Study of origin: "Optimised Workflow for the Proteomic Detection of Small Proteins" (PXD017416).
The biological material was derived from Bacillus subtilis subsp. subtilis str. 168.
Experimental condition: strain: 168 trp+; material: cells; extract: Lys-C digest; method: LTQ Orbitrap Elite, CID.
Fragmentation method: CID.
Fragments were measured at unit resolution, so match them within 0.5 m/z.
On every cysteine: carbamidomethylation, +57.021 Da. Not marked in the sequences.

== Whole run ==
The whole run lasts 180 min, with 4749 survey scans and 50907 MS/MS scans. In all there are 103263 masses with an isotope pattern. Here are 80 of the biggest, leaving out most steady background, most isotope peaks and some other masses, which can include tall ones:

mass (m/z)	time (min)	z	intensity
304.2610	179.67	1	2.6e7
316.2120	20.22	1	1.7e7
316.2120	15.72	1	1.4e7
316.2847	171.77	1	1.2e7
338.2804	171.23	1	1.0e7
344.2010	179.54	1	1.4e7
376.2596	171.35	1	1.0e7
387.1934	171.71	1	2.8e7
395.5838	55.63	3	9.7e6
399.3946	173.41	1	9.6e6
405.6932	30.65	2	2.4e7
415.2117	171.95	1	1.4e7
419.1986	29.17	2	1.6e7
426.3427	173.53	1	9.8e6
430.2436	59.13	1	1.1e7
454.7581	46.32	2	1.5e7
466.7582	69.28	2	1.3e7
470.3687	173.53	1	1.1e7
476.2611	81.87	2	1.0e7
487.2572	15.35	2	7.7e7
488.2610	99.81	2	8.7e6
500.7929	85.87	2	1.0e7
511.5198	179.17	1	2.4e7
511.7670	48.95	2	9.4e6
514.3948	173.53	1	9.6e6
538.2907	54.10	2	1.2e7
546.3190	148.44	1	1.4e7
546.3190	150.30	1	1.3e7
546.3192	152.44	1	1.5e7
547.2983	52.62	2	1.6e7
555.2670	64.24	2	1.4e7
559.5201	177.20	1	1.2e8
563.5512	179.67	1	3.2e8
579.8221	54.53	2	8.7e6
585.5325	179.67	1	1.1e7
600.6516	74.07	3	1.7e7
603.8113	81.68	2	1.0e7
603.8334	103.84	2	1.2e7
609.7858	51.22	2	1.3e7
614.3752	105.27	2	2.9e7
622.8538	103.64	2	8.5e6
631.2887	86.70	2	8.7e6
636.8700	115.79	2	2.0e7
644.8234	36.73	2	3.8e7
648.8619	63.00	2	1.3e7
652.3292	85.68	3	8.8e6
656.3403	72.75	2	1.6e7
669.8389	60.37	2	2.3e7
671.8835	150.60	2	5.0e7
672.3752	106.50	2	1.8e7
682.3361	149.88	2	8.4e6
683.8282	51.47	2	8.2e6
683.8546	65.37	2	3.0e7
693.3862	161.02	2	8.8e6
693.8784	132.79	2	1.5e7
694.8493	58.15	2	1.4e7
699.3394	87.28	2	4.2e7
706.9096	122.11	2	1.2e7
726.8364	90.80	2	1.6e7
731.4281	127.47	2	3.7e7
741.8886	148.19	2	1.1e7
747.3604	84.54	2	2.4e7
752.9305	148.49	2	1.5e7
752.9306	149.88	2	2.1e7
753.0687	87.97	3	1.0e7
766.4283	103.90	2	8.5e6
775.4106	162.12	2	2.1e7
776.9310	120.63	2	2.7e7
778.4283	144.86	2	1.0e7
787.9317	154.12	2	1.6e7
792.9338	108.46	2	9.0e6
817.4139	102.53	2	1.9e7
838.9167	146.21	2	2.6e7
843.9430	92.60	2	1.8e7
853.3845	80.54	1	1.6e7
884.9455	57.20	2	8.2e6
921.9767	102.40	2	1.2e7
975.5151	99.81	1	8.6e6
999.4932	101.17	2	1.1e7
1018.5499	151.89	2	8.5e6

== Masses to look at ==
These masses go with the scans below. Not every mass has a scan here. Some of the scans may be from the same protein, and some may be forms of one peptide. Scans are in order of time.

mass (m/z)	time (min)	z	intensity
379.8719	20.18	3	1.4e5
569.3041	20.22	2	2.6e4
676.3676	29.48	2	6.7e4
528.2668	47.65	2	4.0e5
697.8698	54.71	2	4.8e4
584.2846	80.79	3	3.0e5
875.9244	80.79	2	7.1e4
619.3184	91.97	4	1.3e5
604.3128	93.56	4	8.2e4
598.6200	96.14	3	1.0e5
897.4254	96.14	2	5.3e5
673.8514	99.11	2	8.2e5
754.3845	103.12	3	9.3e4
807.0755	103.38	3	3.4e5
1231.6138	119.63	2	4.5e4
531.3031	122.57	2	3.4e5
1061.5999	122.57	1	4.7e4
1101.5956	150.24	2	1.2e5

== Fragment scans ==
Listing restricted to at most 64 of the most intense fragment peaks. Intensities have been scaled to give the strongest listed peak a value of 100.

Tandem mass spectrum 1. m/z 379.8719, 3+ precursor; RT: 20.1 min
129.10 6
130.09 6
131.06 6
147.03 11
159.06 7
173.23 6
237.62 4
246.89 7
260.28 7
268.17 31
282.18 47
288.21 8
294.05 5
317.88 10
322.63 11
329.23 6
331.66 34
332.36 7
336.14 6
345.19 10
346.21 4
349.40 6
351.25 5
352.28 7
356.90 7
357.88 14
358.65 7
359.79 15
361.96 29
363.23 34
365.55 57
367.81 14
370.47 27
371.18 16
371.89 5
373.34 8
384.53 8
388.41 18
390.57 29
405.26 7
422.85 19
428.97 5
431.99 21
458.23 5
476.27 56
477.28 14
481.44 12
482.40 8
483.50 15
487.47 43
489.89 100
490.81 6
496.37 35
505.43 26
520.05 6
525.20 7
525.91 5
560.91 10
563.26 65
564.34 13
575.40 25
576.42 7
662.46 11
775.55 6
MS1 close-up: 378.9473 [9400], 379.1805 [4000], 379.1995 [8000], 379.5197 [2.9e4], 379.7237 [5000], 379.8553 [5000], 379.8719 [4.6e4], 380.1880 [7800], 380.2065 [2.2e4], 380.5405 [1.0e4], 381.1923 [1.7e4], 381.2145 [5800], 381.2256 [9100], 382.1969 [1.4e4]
Peptide candidates: {"[Carbamyl]-ERPHVLSEK": 0.80}
Explained peaks:
| m/z | ion |
|---|---|
| 147.03 | y1 |
| 363.23 | y3 |
| 476.27 | y4 |
| 575.40 | y5 |
| 356.90 | y6++ |
| 405.26 | y7++ |
| 483.50 | y8++ |
| 329.23 | b2 |
| 563.26 | b4 |
| 282.18 | b4++ |
| 662.46 | b5 |
| 331.66 | b5++ |
| 775.55 | b6 |
| 388.41 | b6++ |
| 431.99 | b7++ |
| 496.37 | b8++ |
| 129.10 | y1-H2O |
| 345.19 | y3-H2O |
| 422.85 | b7-H2O++ |
| 487.47 | b8-H2O++ |
| 322.63 | y8+++ or b5-H2O++ |
| 477.28 | y4 M+1 |
| 564.34 | b4 M+1 |
| 576.42 | y5 M+1 |

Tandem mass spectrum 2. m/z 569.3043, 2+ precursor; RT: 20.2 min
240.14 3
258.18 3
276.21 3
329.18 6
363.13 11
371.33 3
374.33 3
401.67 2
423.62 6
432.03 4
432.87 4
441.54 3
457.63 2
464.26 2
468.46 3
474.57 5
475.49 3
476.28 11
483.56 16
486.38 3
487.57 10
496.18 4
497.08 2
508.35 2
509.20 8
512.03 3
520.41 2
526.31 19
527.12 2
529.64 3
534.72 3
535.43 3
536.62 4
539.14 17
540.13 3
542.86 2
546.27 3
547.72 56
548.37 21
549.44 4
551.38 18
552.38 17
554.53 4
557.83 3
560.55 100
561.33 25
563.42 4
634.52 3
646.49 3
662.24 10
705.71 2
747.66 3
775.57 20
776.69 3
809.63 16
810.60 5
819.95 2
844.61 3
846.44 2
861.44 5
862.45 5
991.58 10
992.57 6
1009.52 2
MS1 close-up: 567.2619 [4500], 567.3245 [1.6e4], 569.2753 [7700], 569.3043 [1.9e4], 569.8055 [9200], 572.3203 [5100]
Peptide candidates: {"[Carbamyl]-ERPHVLSEK": 0.75}
Explained peaks:
| m/z | ion |
|---|---|
| 276.21 | y2 |
| 363.13 | y3 |
| 476.28 | y4 |
| 809.63 | y7 |
| 483.56 | y8++ |
| 329.18 | b2 |
| 563.42 | b4 |
| 662.24 | b5 |
| 775.57 | b6 |
| 991.58 | b8 |
| 258.18 | y2-H2O |
| 546.27 | b4-NH3 |
| 560.55 | prec-H2O++ |
| 776.69 | b6 M+1 |
| 810.60 | y7 M+1 |
| 992.57 | b8 M+1 |

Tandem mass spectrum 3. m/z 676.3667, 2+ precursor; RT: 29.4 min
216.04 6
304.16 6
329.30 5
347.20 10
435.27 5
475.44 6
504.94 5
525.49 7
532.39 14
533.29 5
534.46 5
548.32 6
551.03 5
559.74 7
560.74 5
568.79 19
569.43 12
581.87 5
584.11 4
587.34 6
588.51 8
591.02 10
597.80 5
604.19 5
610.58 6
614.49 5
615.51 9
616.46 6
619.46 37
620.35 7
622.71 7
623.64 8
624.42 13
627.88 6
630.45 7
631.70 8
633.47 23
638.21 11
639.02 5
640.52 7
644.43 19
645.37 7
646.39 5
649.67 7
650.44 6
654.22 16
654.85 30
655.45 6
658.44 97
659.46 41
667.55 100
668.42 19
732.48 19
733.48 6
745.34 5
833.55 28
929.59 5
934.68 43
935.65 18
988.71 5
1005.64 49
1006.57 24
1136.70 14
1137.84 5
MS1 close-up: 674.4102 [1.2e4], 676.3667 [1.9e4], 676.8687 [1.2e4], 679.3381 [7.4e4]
Peptide candidates: {"NTMATTLSGTVKK": 0.99}
Explained peaks:
| m/z | ion |
|---|---|
| 475.44 | y4 |
| 532.39 | y5 |
| 619.46 | y6 |
| 732.48 | y7 |
| 833.55 | y8 |
| 934.68 | y9 |
| 1005.64 | y10 |
| 1136.70 | y11 |
| 568.79 | y11++ |
| 216.04 | b2 |
| 347.20 | b3 |
| 620.35 | b6 |
| 988.71 | y10-NH3 |
| 329.30 | b3-H2O |
| 667.55 | prec-H2O++ |
| 533.29 | y5 M+1 |
| 935.65 | y9 M+1 |
| 1006.57 | y10 M+1 |
| 1137.84 | y11 M+1 |

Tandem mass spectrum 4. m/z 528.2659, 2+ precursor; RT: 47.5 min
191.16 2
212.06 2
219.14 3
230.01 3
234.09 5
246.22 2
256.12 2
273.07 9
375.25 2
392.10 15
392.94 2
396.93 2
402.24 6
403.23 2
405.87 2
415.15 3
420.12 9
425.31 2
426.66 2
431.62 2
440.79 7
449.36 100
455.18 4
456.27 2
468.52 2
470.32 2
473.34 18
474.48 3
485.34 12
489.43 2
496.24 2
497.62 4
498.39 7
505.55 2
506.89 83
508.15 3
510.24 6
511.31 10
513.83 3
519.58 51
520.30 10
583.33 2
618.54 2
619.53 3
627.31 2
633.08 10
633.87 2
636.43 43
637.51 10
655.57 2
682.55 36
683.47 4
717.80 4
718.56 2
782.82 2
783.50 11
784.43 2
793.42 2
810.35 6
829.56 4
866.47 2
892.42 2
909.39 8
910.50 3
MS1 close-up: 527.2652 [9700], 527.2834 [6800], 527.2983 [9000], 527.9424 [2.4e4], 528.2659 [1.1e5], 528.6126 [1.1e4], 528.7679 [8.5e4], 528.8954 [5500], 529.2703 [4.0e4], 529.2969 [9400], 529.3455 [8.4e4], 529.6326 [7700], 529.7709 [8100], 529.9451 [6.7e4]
Peptide candidates: {"[Carbamyl]-DNFYARVK": 0.85}
Explained peaks:
| m/z | ion |
|---|---|
| 402.24 | y3 |
| 473.34 | y4 |
| 636.43 | y5 |
| 783.50 | y6 |
| 449.36 | y7++ |
| 273.07 | b2 |
| 420.12 | b3 |
| 583.33 | b4 |
| 810.35 | b6 |
| 909.39 | b7 |
| 892.42 | b7-NH3 |
| 392.10 | a3 |
| 519.58 | prec-H2O++ |
| 474.48 | y4 M+1 |
| 637.51 | y5 M+1 |
| 784.43 | y6 M+1 |
| 910.50 | b7 M+1 |

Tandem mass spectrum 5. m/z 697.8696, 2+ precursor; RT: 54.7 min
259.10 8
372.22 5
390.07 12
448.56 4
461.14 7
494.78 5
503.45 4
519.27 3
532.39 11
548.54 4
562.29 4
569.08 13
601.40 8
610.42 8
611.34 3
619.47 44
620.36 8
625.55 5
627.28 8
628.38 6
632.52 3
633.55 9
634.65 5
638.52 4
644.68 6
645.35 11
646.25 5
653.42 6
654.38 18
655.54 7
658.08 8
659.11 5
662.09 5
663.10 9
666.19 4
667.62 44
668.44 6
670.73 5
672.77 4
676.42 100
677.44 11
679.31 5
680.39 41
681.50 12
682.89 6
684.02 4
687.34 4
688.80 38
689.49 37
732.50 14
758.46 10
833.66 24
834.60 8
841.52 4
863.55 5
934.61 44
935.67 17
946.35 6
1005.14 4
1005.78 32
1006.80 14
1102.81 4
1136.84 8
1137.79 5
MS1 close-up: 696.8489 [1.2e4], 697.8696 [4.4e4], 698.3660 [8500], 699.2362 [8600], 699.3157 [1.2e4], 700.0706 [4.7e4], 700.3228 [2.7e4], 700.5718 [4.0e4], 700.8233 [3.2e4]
Compared with scan 3, the neutral mass is about 43.01 Da heavier. The peaks in common include that scan's y5, y6, y7, y8, y9, y10, y11 and y11++. Shifted by that mass: that scan's b2 to 259.10, b3 to 390.07, b6 to 663.10.
Peptide candidates: {"[Carbamyl]-NTMATTLSGTVKK": 0.80}
Explained peaks:
| m/z | ion |
|---|---|
| 532.39 | y5 |
| 619.47 | y6 |
| 732.50 | y7 |
| 833.66 | y8 |
| 934.61 | y9 |
| 1005.78 | y10 |
| 503.45 | y10++ |
| 1136.84 | y11 |
| 569.08 | y11++ |
| 259.10 | b2 |
| 390.07 | b3 |
| 461.14 | b4 |
| 562.29 | b5 |
| 663.10 | b6 |
| 863.55 | b8 |
| 601.40 | y6-H2O |
| 610.42 | y12-H2O++ |
| 372.22 | b3-H2O |
| 645.35 | b6-H2O |
| 758.46 | b7-H2O |
| 688.80 | prec-H2O++ |
| 620.36 | y6 M+1 |
| 834.60 | y8 M+1 |
| 935.67 | y9 M+1 |
| 1006.80 | y10 M+1 |
| 1137.79 | y11 M+1 |

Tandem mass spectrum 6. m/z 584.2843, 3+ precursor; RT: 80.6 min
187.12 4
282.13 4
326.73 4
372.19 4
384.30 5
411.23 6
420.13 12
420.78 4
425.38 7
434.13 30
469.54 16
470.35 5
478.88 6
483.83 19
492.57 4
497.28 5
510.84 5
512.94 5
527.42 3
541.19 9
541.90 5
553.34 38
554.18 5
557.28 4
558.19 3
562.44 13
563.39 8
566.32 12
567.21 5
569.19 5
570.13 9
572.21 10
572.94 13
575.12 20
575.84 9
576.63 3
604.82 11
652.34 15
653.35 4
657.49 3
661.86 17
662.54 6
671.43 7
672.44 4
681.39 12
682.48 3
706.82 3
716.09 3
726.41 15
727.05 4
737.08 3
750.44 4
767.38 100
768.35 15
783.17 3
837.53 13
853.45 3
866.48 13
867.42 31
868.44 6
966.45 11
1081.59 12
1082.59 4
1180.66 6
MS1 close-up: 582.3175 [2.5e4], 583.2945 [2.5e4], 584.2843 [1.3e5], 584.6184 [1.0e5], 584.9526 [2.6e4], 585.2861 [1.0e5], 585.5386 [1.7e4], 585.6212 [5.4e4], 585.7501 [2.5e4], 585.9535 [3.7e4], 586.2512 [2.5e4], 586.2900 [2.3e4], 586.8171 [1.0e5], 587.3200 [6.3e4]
Peptide candidates: {"EGLENRWVDVYENK": 0.99}
Explained peaks:
| m/z | ion |
|---|---|
| 553.34 | y4 |
| 652.34 | y5 |
| 326.73 | y5++ |
| 767.38 | y6 |
| 384.30 | y6++ |
| 866.48 | y7 |
| 604.82 | y9++ |
| 661.86 | y10++ |
| 726.41 | y11++ |
| 783.17 | y12++ |
| 187.12 | b2 |
| 372.19 | y3-H2O |
| 750.44 | y6-NH3 |
| 282.13 | b3-H2O |
| 411.23 | b4-H2O |
| 867.42 | b7-H2O |
| 966.45 | b8-H2O |
| 483.83 | b8-H2O++ |
| 1081.59 | b9-H2O |
| 1180.66 | b10-H2O |
| 434.13 | y7++ or b7-H2O++ |
| 681.39 | b11++ or b6-H2O |
| 554.18 | y4 M+1 |
| 653.35 | y5 M+1 |
| 768.35 | y6 M+1 |
| 1082.59 | b9-H2O M+1 |

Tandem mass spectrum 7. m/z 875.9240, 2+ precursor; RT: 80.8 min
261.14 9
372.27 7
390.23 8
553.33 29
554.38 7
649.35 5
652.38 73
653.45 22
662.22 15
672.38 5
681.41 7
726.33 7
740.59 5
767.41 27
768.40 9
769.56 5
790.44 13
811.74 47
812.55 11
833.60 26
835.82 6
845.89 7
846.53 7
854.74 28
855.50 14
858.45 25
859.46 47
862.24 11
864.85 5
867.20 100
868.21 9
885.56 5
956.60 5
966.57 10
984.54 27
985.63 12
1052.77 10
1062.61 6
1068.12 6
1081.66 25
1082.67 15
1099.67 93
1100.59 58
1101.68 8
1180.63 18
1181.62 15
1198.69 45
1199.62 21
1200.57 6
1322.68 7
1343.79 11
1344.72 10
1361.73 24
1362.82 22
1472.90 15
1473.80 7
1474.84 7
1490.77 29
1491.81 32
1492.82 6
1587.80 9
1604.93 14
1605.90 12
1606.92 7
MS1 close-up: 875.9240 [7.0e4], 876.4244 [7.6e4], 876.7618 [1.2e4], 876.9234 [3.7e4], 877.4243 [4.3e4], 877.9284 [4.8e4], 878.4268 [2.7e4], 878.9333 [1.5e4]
The same neutral mass as scan 6, at another charge and at about the same time. Recurring here: scan 6's y4, y5, y6, y10++ and y11++.
Peptide candidates: {"EGLENRWVDVYENK": 0.99}
Explained peaks:
| m/z | ion |
|---|---|
| 261.14 | y2 |
| 390.23 | y3 |
| 553.33 | y4 |
| 652.38 | y5 |
| 767.41 | y6 |
| 1322.68 | y10 |
| 662.22 | y10++ |
| 726.33 | y11++ |
| 811.74 | y13++ |
| 885.56 | b7 |
| 984.54 | b8 |
| 1099.67 | b9 |
| 1198.69 | b10 |
| 1361.73 | b11 |
| 1490.77 | b12 |
| 372.27 | y3-H2O |
| 681.41 | b6-H2O |
| 966.57 | b8-H2O |
| 1081.66 | b9-H2O |
| 1180.63 | b10-H2O |
| 1343.79 | b11-H2O |
| 1587.80 | b13-NH3 |
| 956.60 | a8 |
| 1604.93 | b13 or y13-NH3 |
| 867.20 | prec-H2O++ |
| 554.38 | y4 M+1 |
| 653.45 | y5 M+1 |
| 768.40 | y6 M+1 |
| 985.63 | b8 M+1 |
| 1082.67 | b9-H2O M+1 |
| 1100.59 | b9 M+1 |
| 1199.62 | b10 M+1 |
| 1362.82 | b11 M+1 |
| 1491.81 | b12 M+1 |

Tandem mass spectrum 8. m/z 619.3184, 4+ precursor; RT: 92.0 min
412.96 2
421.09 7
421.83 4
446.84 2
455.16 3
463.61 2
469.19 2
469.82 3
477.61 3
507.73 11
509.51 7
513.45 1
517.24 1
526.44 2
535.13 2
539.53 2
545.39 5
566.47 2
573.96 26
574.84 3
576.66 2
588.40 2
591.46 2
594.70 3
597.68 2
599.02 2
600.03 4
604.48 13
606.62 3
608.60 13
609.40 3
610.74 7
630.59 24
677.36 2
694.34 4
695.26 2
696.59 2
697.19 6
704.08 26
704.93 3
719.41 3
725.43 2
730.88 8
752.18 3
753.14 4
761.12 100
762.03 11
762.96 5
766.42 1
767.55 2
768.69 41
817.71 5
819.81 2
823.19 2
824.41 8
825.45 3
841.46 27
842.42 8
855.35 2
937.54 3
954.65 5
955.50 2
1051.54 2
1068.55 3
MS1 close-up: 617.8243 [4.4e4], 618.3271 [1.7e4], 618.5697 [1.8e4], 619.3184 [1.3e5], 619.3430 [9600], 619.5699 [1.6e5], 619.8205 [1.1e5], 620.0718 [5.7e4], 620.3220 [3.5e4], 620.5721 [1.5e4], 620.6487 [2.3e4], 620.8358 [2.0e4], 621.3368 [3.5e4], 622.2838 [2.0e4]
Peptide candidates: {"[Carbamyl]-QITHGNFINFLESENREVRK": 0.80}
Explained peaks:
| m/z | ion |
|---|---|
| 573.96 | y9++ |
| 630.59 | y10++ |
| 704.08 | y11++ |
| 761.12 | y12++ |
| 507.73 | y12+++ |
| 817.71 | y13++ |
| 730.88 | y18+++ |
| 768.69 | y19+++ |
| 694.34 | b6 |
| 841.46 | b7 |
| 954.65 | b8 |
| 1068.55 | b9 |
| 608.60 | b10++ |
| 824.41 | b7-NH3 |
| 937.54 | b8-NH3 |
| 1051.54 | b9-NH3 |
| 695.26 | b6 M+1 |
| 825.45 | b7-NH3 M+1 |
| 842.42 | b7 M+1 |
| 955.50 | b8 M+1 |

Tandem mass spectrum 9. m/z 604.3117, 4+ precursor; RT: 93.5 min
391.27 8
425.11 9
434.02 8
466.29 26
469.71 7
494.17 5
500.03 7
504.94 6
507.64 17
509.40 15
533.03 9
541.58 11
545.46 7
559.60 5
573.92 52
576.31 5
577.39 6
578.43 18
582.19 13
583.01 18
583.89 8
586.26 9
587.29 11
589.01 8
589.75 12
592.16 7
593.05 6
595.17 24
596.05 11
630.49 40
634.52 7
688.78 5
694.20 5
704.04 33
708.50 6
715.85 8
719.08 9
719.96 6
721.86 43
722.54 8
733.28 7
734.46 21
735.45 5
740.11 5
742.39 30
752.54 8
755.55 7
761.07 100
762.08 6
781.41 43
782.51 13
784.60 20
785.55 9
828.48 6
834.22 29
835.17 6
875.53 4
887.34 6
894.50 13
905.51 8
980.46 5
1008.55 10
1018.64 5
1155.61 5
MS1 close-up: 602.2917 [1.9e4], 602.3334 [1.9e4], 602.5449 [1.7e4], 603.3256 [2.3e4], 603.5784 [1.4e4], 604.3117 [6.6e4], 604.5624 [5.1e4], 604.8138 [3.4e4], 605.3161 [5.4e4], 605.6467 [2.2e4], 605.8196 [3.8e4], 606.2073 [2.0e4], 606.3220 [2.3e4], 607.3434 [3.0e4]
Peptide candidates: {"[Gln->pyro-Glu]-QITHGNFINFLESENREVRK": 0.90}
Explained peaks:
| m/z | ion |
|---|---|
| 509.40 | y8++ |
| 573.92 | y9++ |
| 630.49 | y10++ |
| 704.04 | y11++ |
| 761.07 | y12++ |
| 507.64 | y12+++ |
| 634.52 | b6 |
| 781.41 | b7 |
| 391.27 | b7++ |
| 894.50 | b8 |
| 1008.55 | b9 |
| 504.94 | b9++ |
| 1155.61 | b10 |
| 578.43 | b10++ |
| 782.51 | b7 M+1 |

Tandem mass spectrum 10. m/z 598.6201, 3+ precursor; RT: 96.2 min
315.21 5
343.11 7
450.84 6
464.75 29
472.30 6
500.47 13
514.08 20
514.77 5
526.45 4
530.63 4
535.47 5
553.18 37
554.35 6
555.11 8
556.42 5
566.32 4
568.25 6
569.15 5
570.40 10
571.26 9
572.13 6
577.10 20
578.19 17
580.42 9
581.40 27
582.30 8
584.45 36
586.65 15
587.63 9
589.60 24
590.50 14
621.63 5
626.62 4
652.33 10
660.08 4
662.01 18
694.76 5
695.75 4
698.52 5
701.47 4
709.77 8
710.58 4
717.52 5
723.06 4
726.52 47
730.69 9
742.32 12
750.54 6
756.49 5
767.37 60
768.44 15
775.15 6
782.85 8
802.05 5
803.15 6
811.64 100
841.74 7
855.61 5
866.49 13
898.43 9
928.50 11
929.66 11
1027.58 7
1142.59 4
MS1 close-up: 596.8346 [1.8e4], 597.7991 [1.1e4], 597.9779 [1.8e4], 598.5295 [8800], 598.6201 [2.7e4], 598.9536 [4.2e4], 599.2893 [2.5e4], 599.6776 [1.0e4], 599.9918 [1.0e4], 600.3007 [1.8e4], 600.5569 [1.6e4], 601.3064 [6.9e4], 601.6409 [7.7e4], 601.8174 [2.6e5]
Relative to scan 7, this peptide measures about 43.01 Da heavier. Recurring here: scan 7's y4, y5, y6, y10++, y11++ and y13++. Shifted by that mass: that scan's b7 to 928.50, b8 to 1027.58, b9 to 1142.59.
Peptide candidates: {"[Carbamyl]-EGLENRWVDVYENK": 0.90}
Explained peaks:
| m/z | ion |
|---|---|
| 553.18 | y4 |
| 652.33 | y5 |
| 767.37 | y6 |
| 866.49 | y7 |
| 662.01 | y10++ |
| 726.52 | y11++ |
| 782.85 | y12++ |
| 811.64 | y13++ |
| 343.11 | b3 |
| 472.30 | b4 |
| 742.32 | b6 |
| 928.50 | b7 |
| 464.75 | b7++ |
| 1027.58 | b8 |
| 514.08 | b8++ |
| 1142.59 | b9 |
| 568.25 | b5-H2O |
| 315.21 | a3 |
| 554.35 | y4 M+1 |
| 768.44 | y6 M+1 |

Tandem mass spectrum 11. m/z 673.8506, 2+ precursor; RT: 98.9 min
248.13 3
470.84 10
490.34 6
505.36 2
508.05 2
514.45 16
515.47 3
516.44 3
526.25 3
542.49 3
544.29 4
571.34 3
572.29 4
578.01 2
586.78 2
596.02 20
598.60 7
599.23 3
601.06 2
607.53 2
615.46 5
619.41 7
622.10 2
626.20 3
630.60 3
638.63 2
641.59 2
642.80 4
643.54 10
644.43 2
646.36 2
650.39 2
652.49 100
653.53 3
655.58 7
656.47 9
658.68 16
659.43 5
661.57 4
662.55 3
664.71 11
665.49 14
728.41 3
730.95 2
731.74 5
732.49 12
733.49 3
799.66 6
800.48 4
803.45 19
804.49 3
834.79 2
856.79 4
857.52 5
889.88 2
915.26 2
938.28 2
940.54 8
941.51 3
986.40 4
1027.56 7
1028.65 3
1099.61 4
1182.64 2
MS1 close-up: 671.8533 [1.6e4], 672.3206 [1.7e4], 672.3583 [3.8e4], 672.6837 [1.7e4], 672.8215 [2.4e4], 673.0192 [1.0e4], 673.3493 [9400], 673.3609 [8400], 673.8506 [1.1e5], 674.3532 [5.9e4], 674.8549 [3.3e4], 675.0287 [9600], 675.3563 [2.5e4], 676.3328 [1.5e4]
Peptide candidates: {"[Carbamyl]-LYSHAIEEITK": 0.85}
Explained peaks:
| m/z | ion |
|---|---|
| 248.13 | y2 |
| 490.34 | y4 |
| 619.41 | y5 |
| 732.49 | y6 |
| 803.45 | y7 |
| 940.54 | y8 |
| 470.84 | y8++ |
| 1027.56 | y9 |
| 514.45 | y9++ |
| 596.02 | y10++ |
| 544.29 | b4 |
| 615.46 | b5 |
| 728.41 | b6 |
| 857.52 | b7 |
| 986.40 | b8 |
| 1099.61 | b9 |
| 526.25 | b4-H2O |
| 1182.64 | b10-H2O |
| 664.71 | prec-H2O++ |
| 733.49 | y6 M+1 |
| 804.49 | y7 M+1 |
| 941.51 | y8 M+1 |
| 1028.65 | y9 M+1 |

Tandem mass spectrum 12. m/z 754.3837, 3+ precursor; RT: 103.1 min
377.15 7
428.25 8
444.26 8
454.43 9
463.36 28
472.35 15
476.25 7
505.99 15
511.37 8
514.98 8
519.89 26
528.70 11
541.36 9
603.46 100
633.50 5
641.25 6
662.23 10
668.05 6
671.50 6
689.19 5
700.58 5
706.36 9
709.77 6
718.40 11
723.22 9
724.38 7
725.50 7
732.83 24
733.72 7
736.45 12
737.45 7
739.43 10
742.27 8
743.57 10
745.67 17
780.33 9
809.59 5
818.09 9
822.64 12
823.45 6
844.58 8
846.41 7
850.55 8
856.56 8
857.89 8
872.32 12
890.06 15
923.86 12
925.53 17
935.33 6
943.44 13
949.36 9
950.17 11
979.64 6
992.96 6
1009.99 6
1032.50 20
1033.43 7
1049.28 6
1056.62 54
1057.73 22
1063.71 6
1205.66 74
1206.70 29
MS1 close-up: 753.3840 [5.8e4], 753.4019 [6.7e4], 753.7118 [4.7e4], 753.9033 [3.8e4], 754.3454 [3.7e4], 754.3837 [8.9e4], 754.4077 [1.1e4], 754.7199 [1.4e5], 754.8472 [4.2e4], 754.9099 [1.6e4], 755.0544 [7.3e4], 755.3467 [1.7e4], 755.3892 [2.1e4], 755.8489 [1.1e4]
Peptide candidates: {"REAALSNNSIPEEVYDNLVK": 0.90}
Explained peaks:
| m/z | ion |
|---|---|
| 850.55 | y7 |
| 1205.66 | y10 |
| 603.46 | y10++ |
| 428.25 | b4 |
| 541.36 | b5 |
| 742.27 | b7 |
| 856.56 | b8 |
| 943.44 | b9 |
| 472.35 | b9++ |
| 1056.62 | b10 |
| 528.70 | b10++ |
| 706.36 | b13++ |
| 925.53 | b9-H2O |
| 519.89 | b10-H2O++ |
| 1057.73 | b10 M+1 |
| 1206.70 | y10 M+1 |

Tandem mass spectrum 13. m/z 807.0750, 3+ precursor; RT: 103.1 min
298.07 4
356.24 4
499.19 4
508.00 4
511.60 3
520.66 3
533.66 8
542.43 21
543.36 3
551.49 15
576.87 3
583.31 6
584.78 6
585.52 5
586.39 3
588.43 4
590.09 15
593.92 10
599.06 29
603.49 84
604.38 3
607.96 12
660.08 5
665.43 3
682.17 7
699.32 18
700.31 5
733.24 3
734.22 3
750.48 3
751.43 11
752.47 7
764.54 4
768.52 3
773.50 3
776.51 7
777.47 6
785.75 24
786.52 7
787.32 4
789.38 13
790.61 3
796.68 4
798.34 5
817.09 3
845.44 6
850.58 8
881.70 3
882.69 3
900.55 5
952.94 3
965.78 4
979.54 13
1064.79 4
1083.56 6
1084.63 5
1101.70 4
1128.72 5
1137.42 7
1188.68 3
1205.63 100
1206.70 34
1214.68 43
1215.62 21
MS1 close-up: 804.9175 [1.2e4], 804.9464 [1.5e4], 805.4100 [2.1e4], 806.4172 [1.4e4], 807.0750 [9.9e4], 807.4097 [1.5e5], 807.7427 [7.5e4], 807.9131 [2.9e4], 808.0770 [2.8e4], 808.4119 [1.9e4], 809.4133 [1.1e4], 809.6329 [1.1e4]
Relative to scan 12, this peptide measures about 158.07 Da heavier. Recurring here: scan 12's y7, y10 and y10++. Shifted by that mass, divided by the ion's charge: that scan's b5 to 699.32 (b7 here), b7 to 900.55 (b9 here), b9 to 1101.70 (b11 here), b9++ to 551.49 (b11++ here), b10 to 1214.68 (b12 here).
Peptide candidates: {"SAREAALSNNSIPEEVYDNLVK": 0.99}
Explained peaks:
| m/z | ion |
|---|---|
| 588.43 | y5 |
| 751.43 | y6 |
| 850.58 | y7 |
| 979.54 | y8 |
| 1205.63 | y10 |
| 603.49 | y10++ |
| 660.08 | y11++ |
| 952.94 | y17++ |
| 699.32 | b7 |
| 900.55 | b9 |
| 1101.70 | b11 |
| 551.49 | b11++ |
| 1214.68 | b12 |
| 607.96 | b12++ |
| 785.75 | b15++ |
| 768.52 | b8-H2O |
| 1083.56 | b11-H2O |
| 542.43 | b11-H2O++ |
| 599.06 | b12-H2O++ |
| 700.31 | b7 M+1 |
| 1084.63 | b11-H2O M+1 |
| 1206.70 | y10 M+1 |
| 1215.62 | b12 M+1 |

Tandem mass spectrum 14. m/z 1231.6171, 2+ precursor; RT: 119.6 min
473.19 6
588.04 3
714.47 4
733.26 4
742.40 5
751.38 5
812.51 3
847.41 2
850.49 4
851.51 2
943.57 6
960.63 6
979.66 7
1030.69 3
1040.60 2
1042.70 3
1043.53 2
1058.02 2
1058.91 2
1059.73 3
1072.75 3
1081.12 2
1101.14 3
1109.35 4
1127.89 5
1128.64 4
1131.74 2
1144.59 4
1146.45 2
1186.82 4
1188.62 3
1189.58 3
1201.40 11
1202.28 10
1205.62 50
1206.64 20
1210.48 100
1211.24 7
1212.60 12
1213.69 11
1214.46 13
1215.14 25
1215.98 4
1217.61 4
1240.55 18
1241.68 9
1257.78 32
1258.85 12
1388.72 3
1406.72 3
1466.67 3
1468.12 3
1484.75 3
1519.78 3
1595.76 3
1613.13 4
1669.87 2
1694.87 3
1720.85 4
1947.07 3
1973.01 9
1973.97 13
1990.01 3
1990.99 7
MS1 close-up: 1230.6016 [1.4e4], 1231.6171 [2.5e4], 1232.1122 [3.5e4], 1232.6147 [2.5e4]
Peptide candidates: {"[Carbamyl]-SAREAALSNNSIPEEVYDNLVK": 0.30}
Explained peaks:
| m/z | ion |
|---|---|
| 473.19 | y4 |
| 751.38 | y6 |
| 850.49 | y7 |
| 979.66 | y8 |
| 1205.62 | y10 |
| 1519.78 | y13 |
| 1720.85 | y15 |
| 742.40 | b7 |
| 943.57 | b9 |
| 1144.59 | b11 |
| 1257.78 | b12 |
| 1990.01 | b18 |
| 1188.62 | y10-NH3 |
| 1388.72 | y12-NH3 |
| 812.51 | b8-NH3 |
| 1040.60 | b10-NH3 |
| 1240.55 | b12-NH3 |
| 1466.67 | b14-NH3 |
| 1595.76 | b15-NH3 |
| 1694.87 | b16-NH3 |
| 1973.01 | b18-NH3 |
| 714.47 | a7 |
| 851.51 | y7 M+1 |
| 1206.64 | y10 M+1 |
| 1241.68 | b12-NH3 M+1 |
| 1258.85 | b12 M+1 |
| 1973.97 | b18-NH3 M+1 |

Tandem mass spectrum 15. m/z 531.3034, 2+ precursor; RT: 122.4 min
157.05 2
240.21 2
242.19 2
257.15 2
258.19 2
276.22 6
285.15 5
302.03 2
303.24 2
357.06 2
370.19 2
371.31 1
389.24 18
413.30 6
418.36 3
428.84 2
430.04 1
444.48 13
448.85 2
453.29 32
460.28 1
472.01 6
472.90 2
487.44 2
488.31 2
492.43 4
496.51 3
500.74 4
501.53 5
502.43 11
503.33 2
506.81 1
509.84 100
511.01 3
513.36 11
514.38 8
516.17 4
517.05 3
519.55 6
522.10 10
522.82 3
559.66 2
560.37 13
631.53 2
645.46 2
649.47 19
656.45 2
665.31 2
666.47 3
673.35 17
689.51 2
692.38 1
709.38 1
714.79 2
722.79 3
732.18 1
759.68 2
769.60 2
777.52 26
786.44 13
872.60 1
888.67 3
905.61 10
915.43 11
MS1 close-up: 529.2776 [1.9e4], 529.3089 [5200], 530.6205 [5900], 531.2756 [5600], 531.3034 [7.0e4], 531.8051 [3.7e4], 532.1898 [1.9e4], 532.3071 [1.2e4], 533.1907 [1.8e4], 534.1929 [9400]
Peptide candidates: {"[Carbamyl]-LQQFILEK": 0.90}
Explained peaks:
| m/z | ion |
|---|---|
| 276.22 | y2 |
| 502.43 | y4 |
| 649.47 | y5 |
| 777.52 | y6 |
| 905.61 | y7 |
| 453.29 | y7++ |
| 285.15 | b2 |
| 413.30 | b3 |
| 560.37 | b4 |
| 673.35 | b5 |
| 786.44 | b6 |
| 915.43 | b7 |
| 444.48 | y7-H2O++ |
| 257.15 | a2 |
| 389.24 | y3 or y6++ |
| 503.33 | y4 M+1 |

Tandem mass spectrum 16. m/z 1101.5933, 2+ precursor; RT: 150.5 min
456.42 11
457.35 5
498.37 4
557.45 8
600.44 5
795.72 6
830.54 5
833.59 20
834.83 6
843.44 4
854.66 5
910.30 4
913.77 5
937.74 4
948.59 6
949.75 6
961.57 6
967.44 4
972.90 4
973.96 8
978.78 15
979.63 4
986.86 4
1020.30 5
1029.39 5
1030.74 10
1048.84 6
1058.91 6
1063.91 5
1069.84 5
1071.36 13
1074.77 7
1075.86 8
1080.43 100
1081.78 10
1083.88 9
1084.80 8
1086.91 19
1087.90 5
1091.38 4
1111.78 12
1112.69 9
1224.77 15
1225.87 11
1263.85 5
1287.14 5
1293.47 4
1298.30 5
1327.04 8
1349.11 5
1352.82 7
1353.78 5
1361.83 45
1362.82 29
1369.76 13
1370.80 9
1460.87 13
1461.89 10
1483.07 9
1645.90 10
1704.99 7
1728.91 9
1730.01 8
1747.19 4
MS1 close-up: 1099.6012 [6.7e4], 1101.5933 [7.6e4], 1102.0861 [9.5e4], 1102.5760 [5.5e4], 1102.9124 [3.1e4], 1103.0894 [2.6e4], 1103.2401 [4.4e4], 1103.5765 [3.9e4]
Peptide candidates: {"[Carbamyl]-VLELDEVHIYDLYTPLVK": 0.80}
Explained peaks:
| m/z | ion |
|---|---|
| 456.42 | y4 |
| 557.45 | y5 |
| 833.59 | y7 |
| 948.59 | y8 |
| 1111.78 | y9 |
| 1224.77 | y10 |
| 1361.83 | y11 |
| 1460.87 | y12 |
| 795.72 | y13++ |
| 1704.99 | y14 |
| 1030.74 | y17++ |
| 498.37 | b4 |
| 1369.76 | b11 |
| 1645.90 | b13 |
| 961.57 | b8-NH3 |
| 1728.91 | b14-H2O |
| 457.35 | y4 M+1 |
| 1112.69 | y9 M+1 |
| 1225.87 | y10 M+1 |
| 1362.82 | y11 M+1 |
| 1370.80 | b11 M+1 |
| 1461.89 | y12 M+1 |
| 1730.01 | b14-H2O M+1 |

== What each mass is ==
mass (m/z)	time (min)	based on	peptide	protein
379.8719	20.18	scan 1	[Carbamyl]-ERPHVLSEK (uncertain)	pepF, if the peptide is right
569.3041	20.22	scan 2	[Carbamyl]-ERPHVLSEK (uncertain)	pepF, if the peptide is right
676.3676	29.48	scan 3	NTMATTLSGTVKK	pepF
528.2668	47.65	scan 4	[Carbamyl]-DNFYARVK	pepF
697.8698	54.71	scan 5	[Carbamyl]-NTMATTLSGTVKK (uncertain)	pepF, if the peptide is right
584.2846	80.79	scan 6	EGLENRWVDVYENK	pepF
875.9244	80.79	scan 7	EGLENRWVDVYENK	pepF
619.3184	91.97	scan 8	[Carbamyl]-QITHGNFINFLESENREVRK (uncertain)	pepF, if the peptide is right
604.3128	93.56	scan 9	[Gln->pyro-Glu]-QITHGNFINFLESENREVRK	pepF
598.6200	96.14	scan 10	[Carbamyl]-EGLENRWVDVYENK	pepF
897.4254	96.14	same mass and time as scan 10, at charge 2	[Carbamyl]-EGLENRWVDVYENK	pepF
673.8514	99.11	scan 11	[Carbamyl]-LYSHAIEEITK	pepF
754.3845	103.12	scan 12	REAALSNNSIPEEVYDNLVK	pepF
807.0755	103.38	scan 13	SAREAALSNNSIPEEVYDNLVK	pepF
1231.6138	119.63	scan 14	[Carbamyl]-SAREAALSNNSIPEEVYDNLVK (only a guess)	pepF, if the peptide is right
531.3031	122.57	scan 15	[Carbamyl]-LQQFILEK	pepF
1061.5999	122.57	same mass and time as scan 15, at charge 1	[Carbamyl]-LQQFILEK	pepF
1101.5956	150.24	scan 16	[Carbamyl]-VLELDEVHIYDLYTPLVK (uncertain)	pepF, if the peptide is right

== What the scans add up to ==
- Scans 3, 4, 6, 7, 9, 10, 11, 12, 13 and 15: 8 peptides of Oligopeptidase PepF (pepF, O31605). These scans cover residues 190-197, 202-212, 262-281, 296-316, 320-341 and 409-422 of its 670 residues. Scans 1, 2, 5, 8, 14 and 16 may belong here too.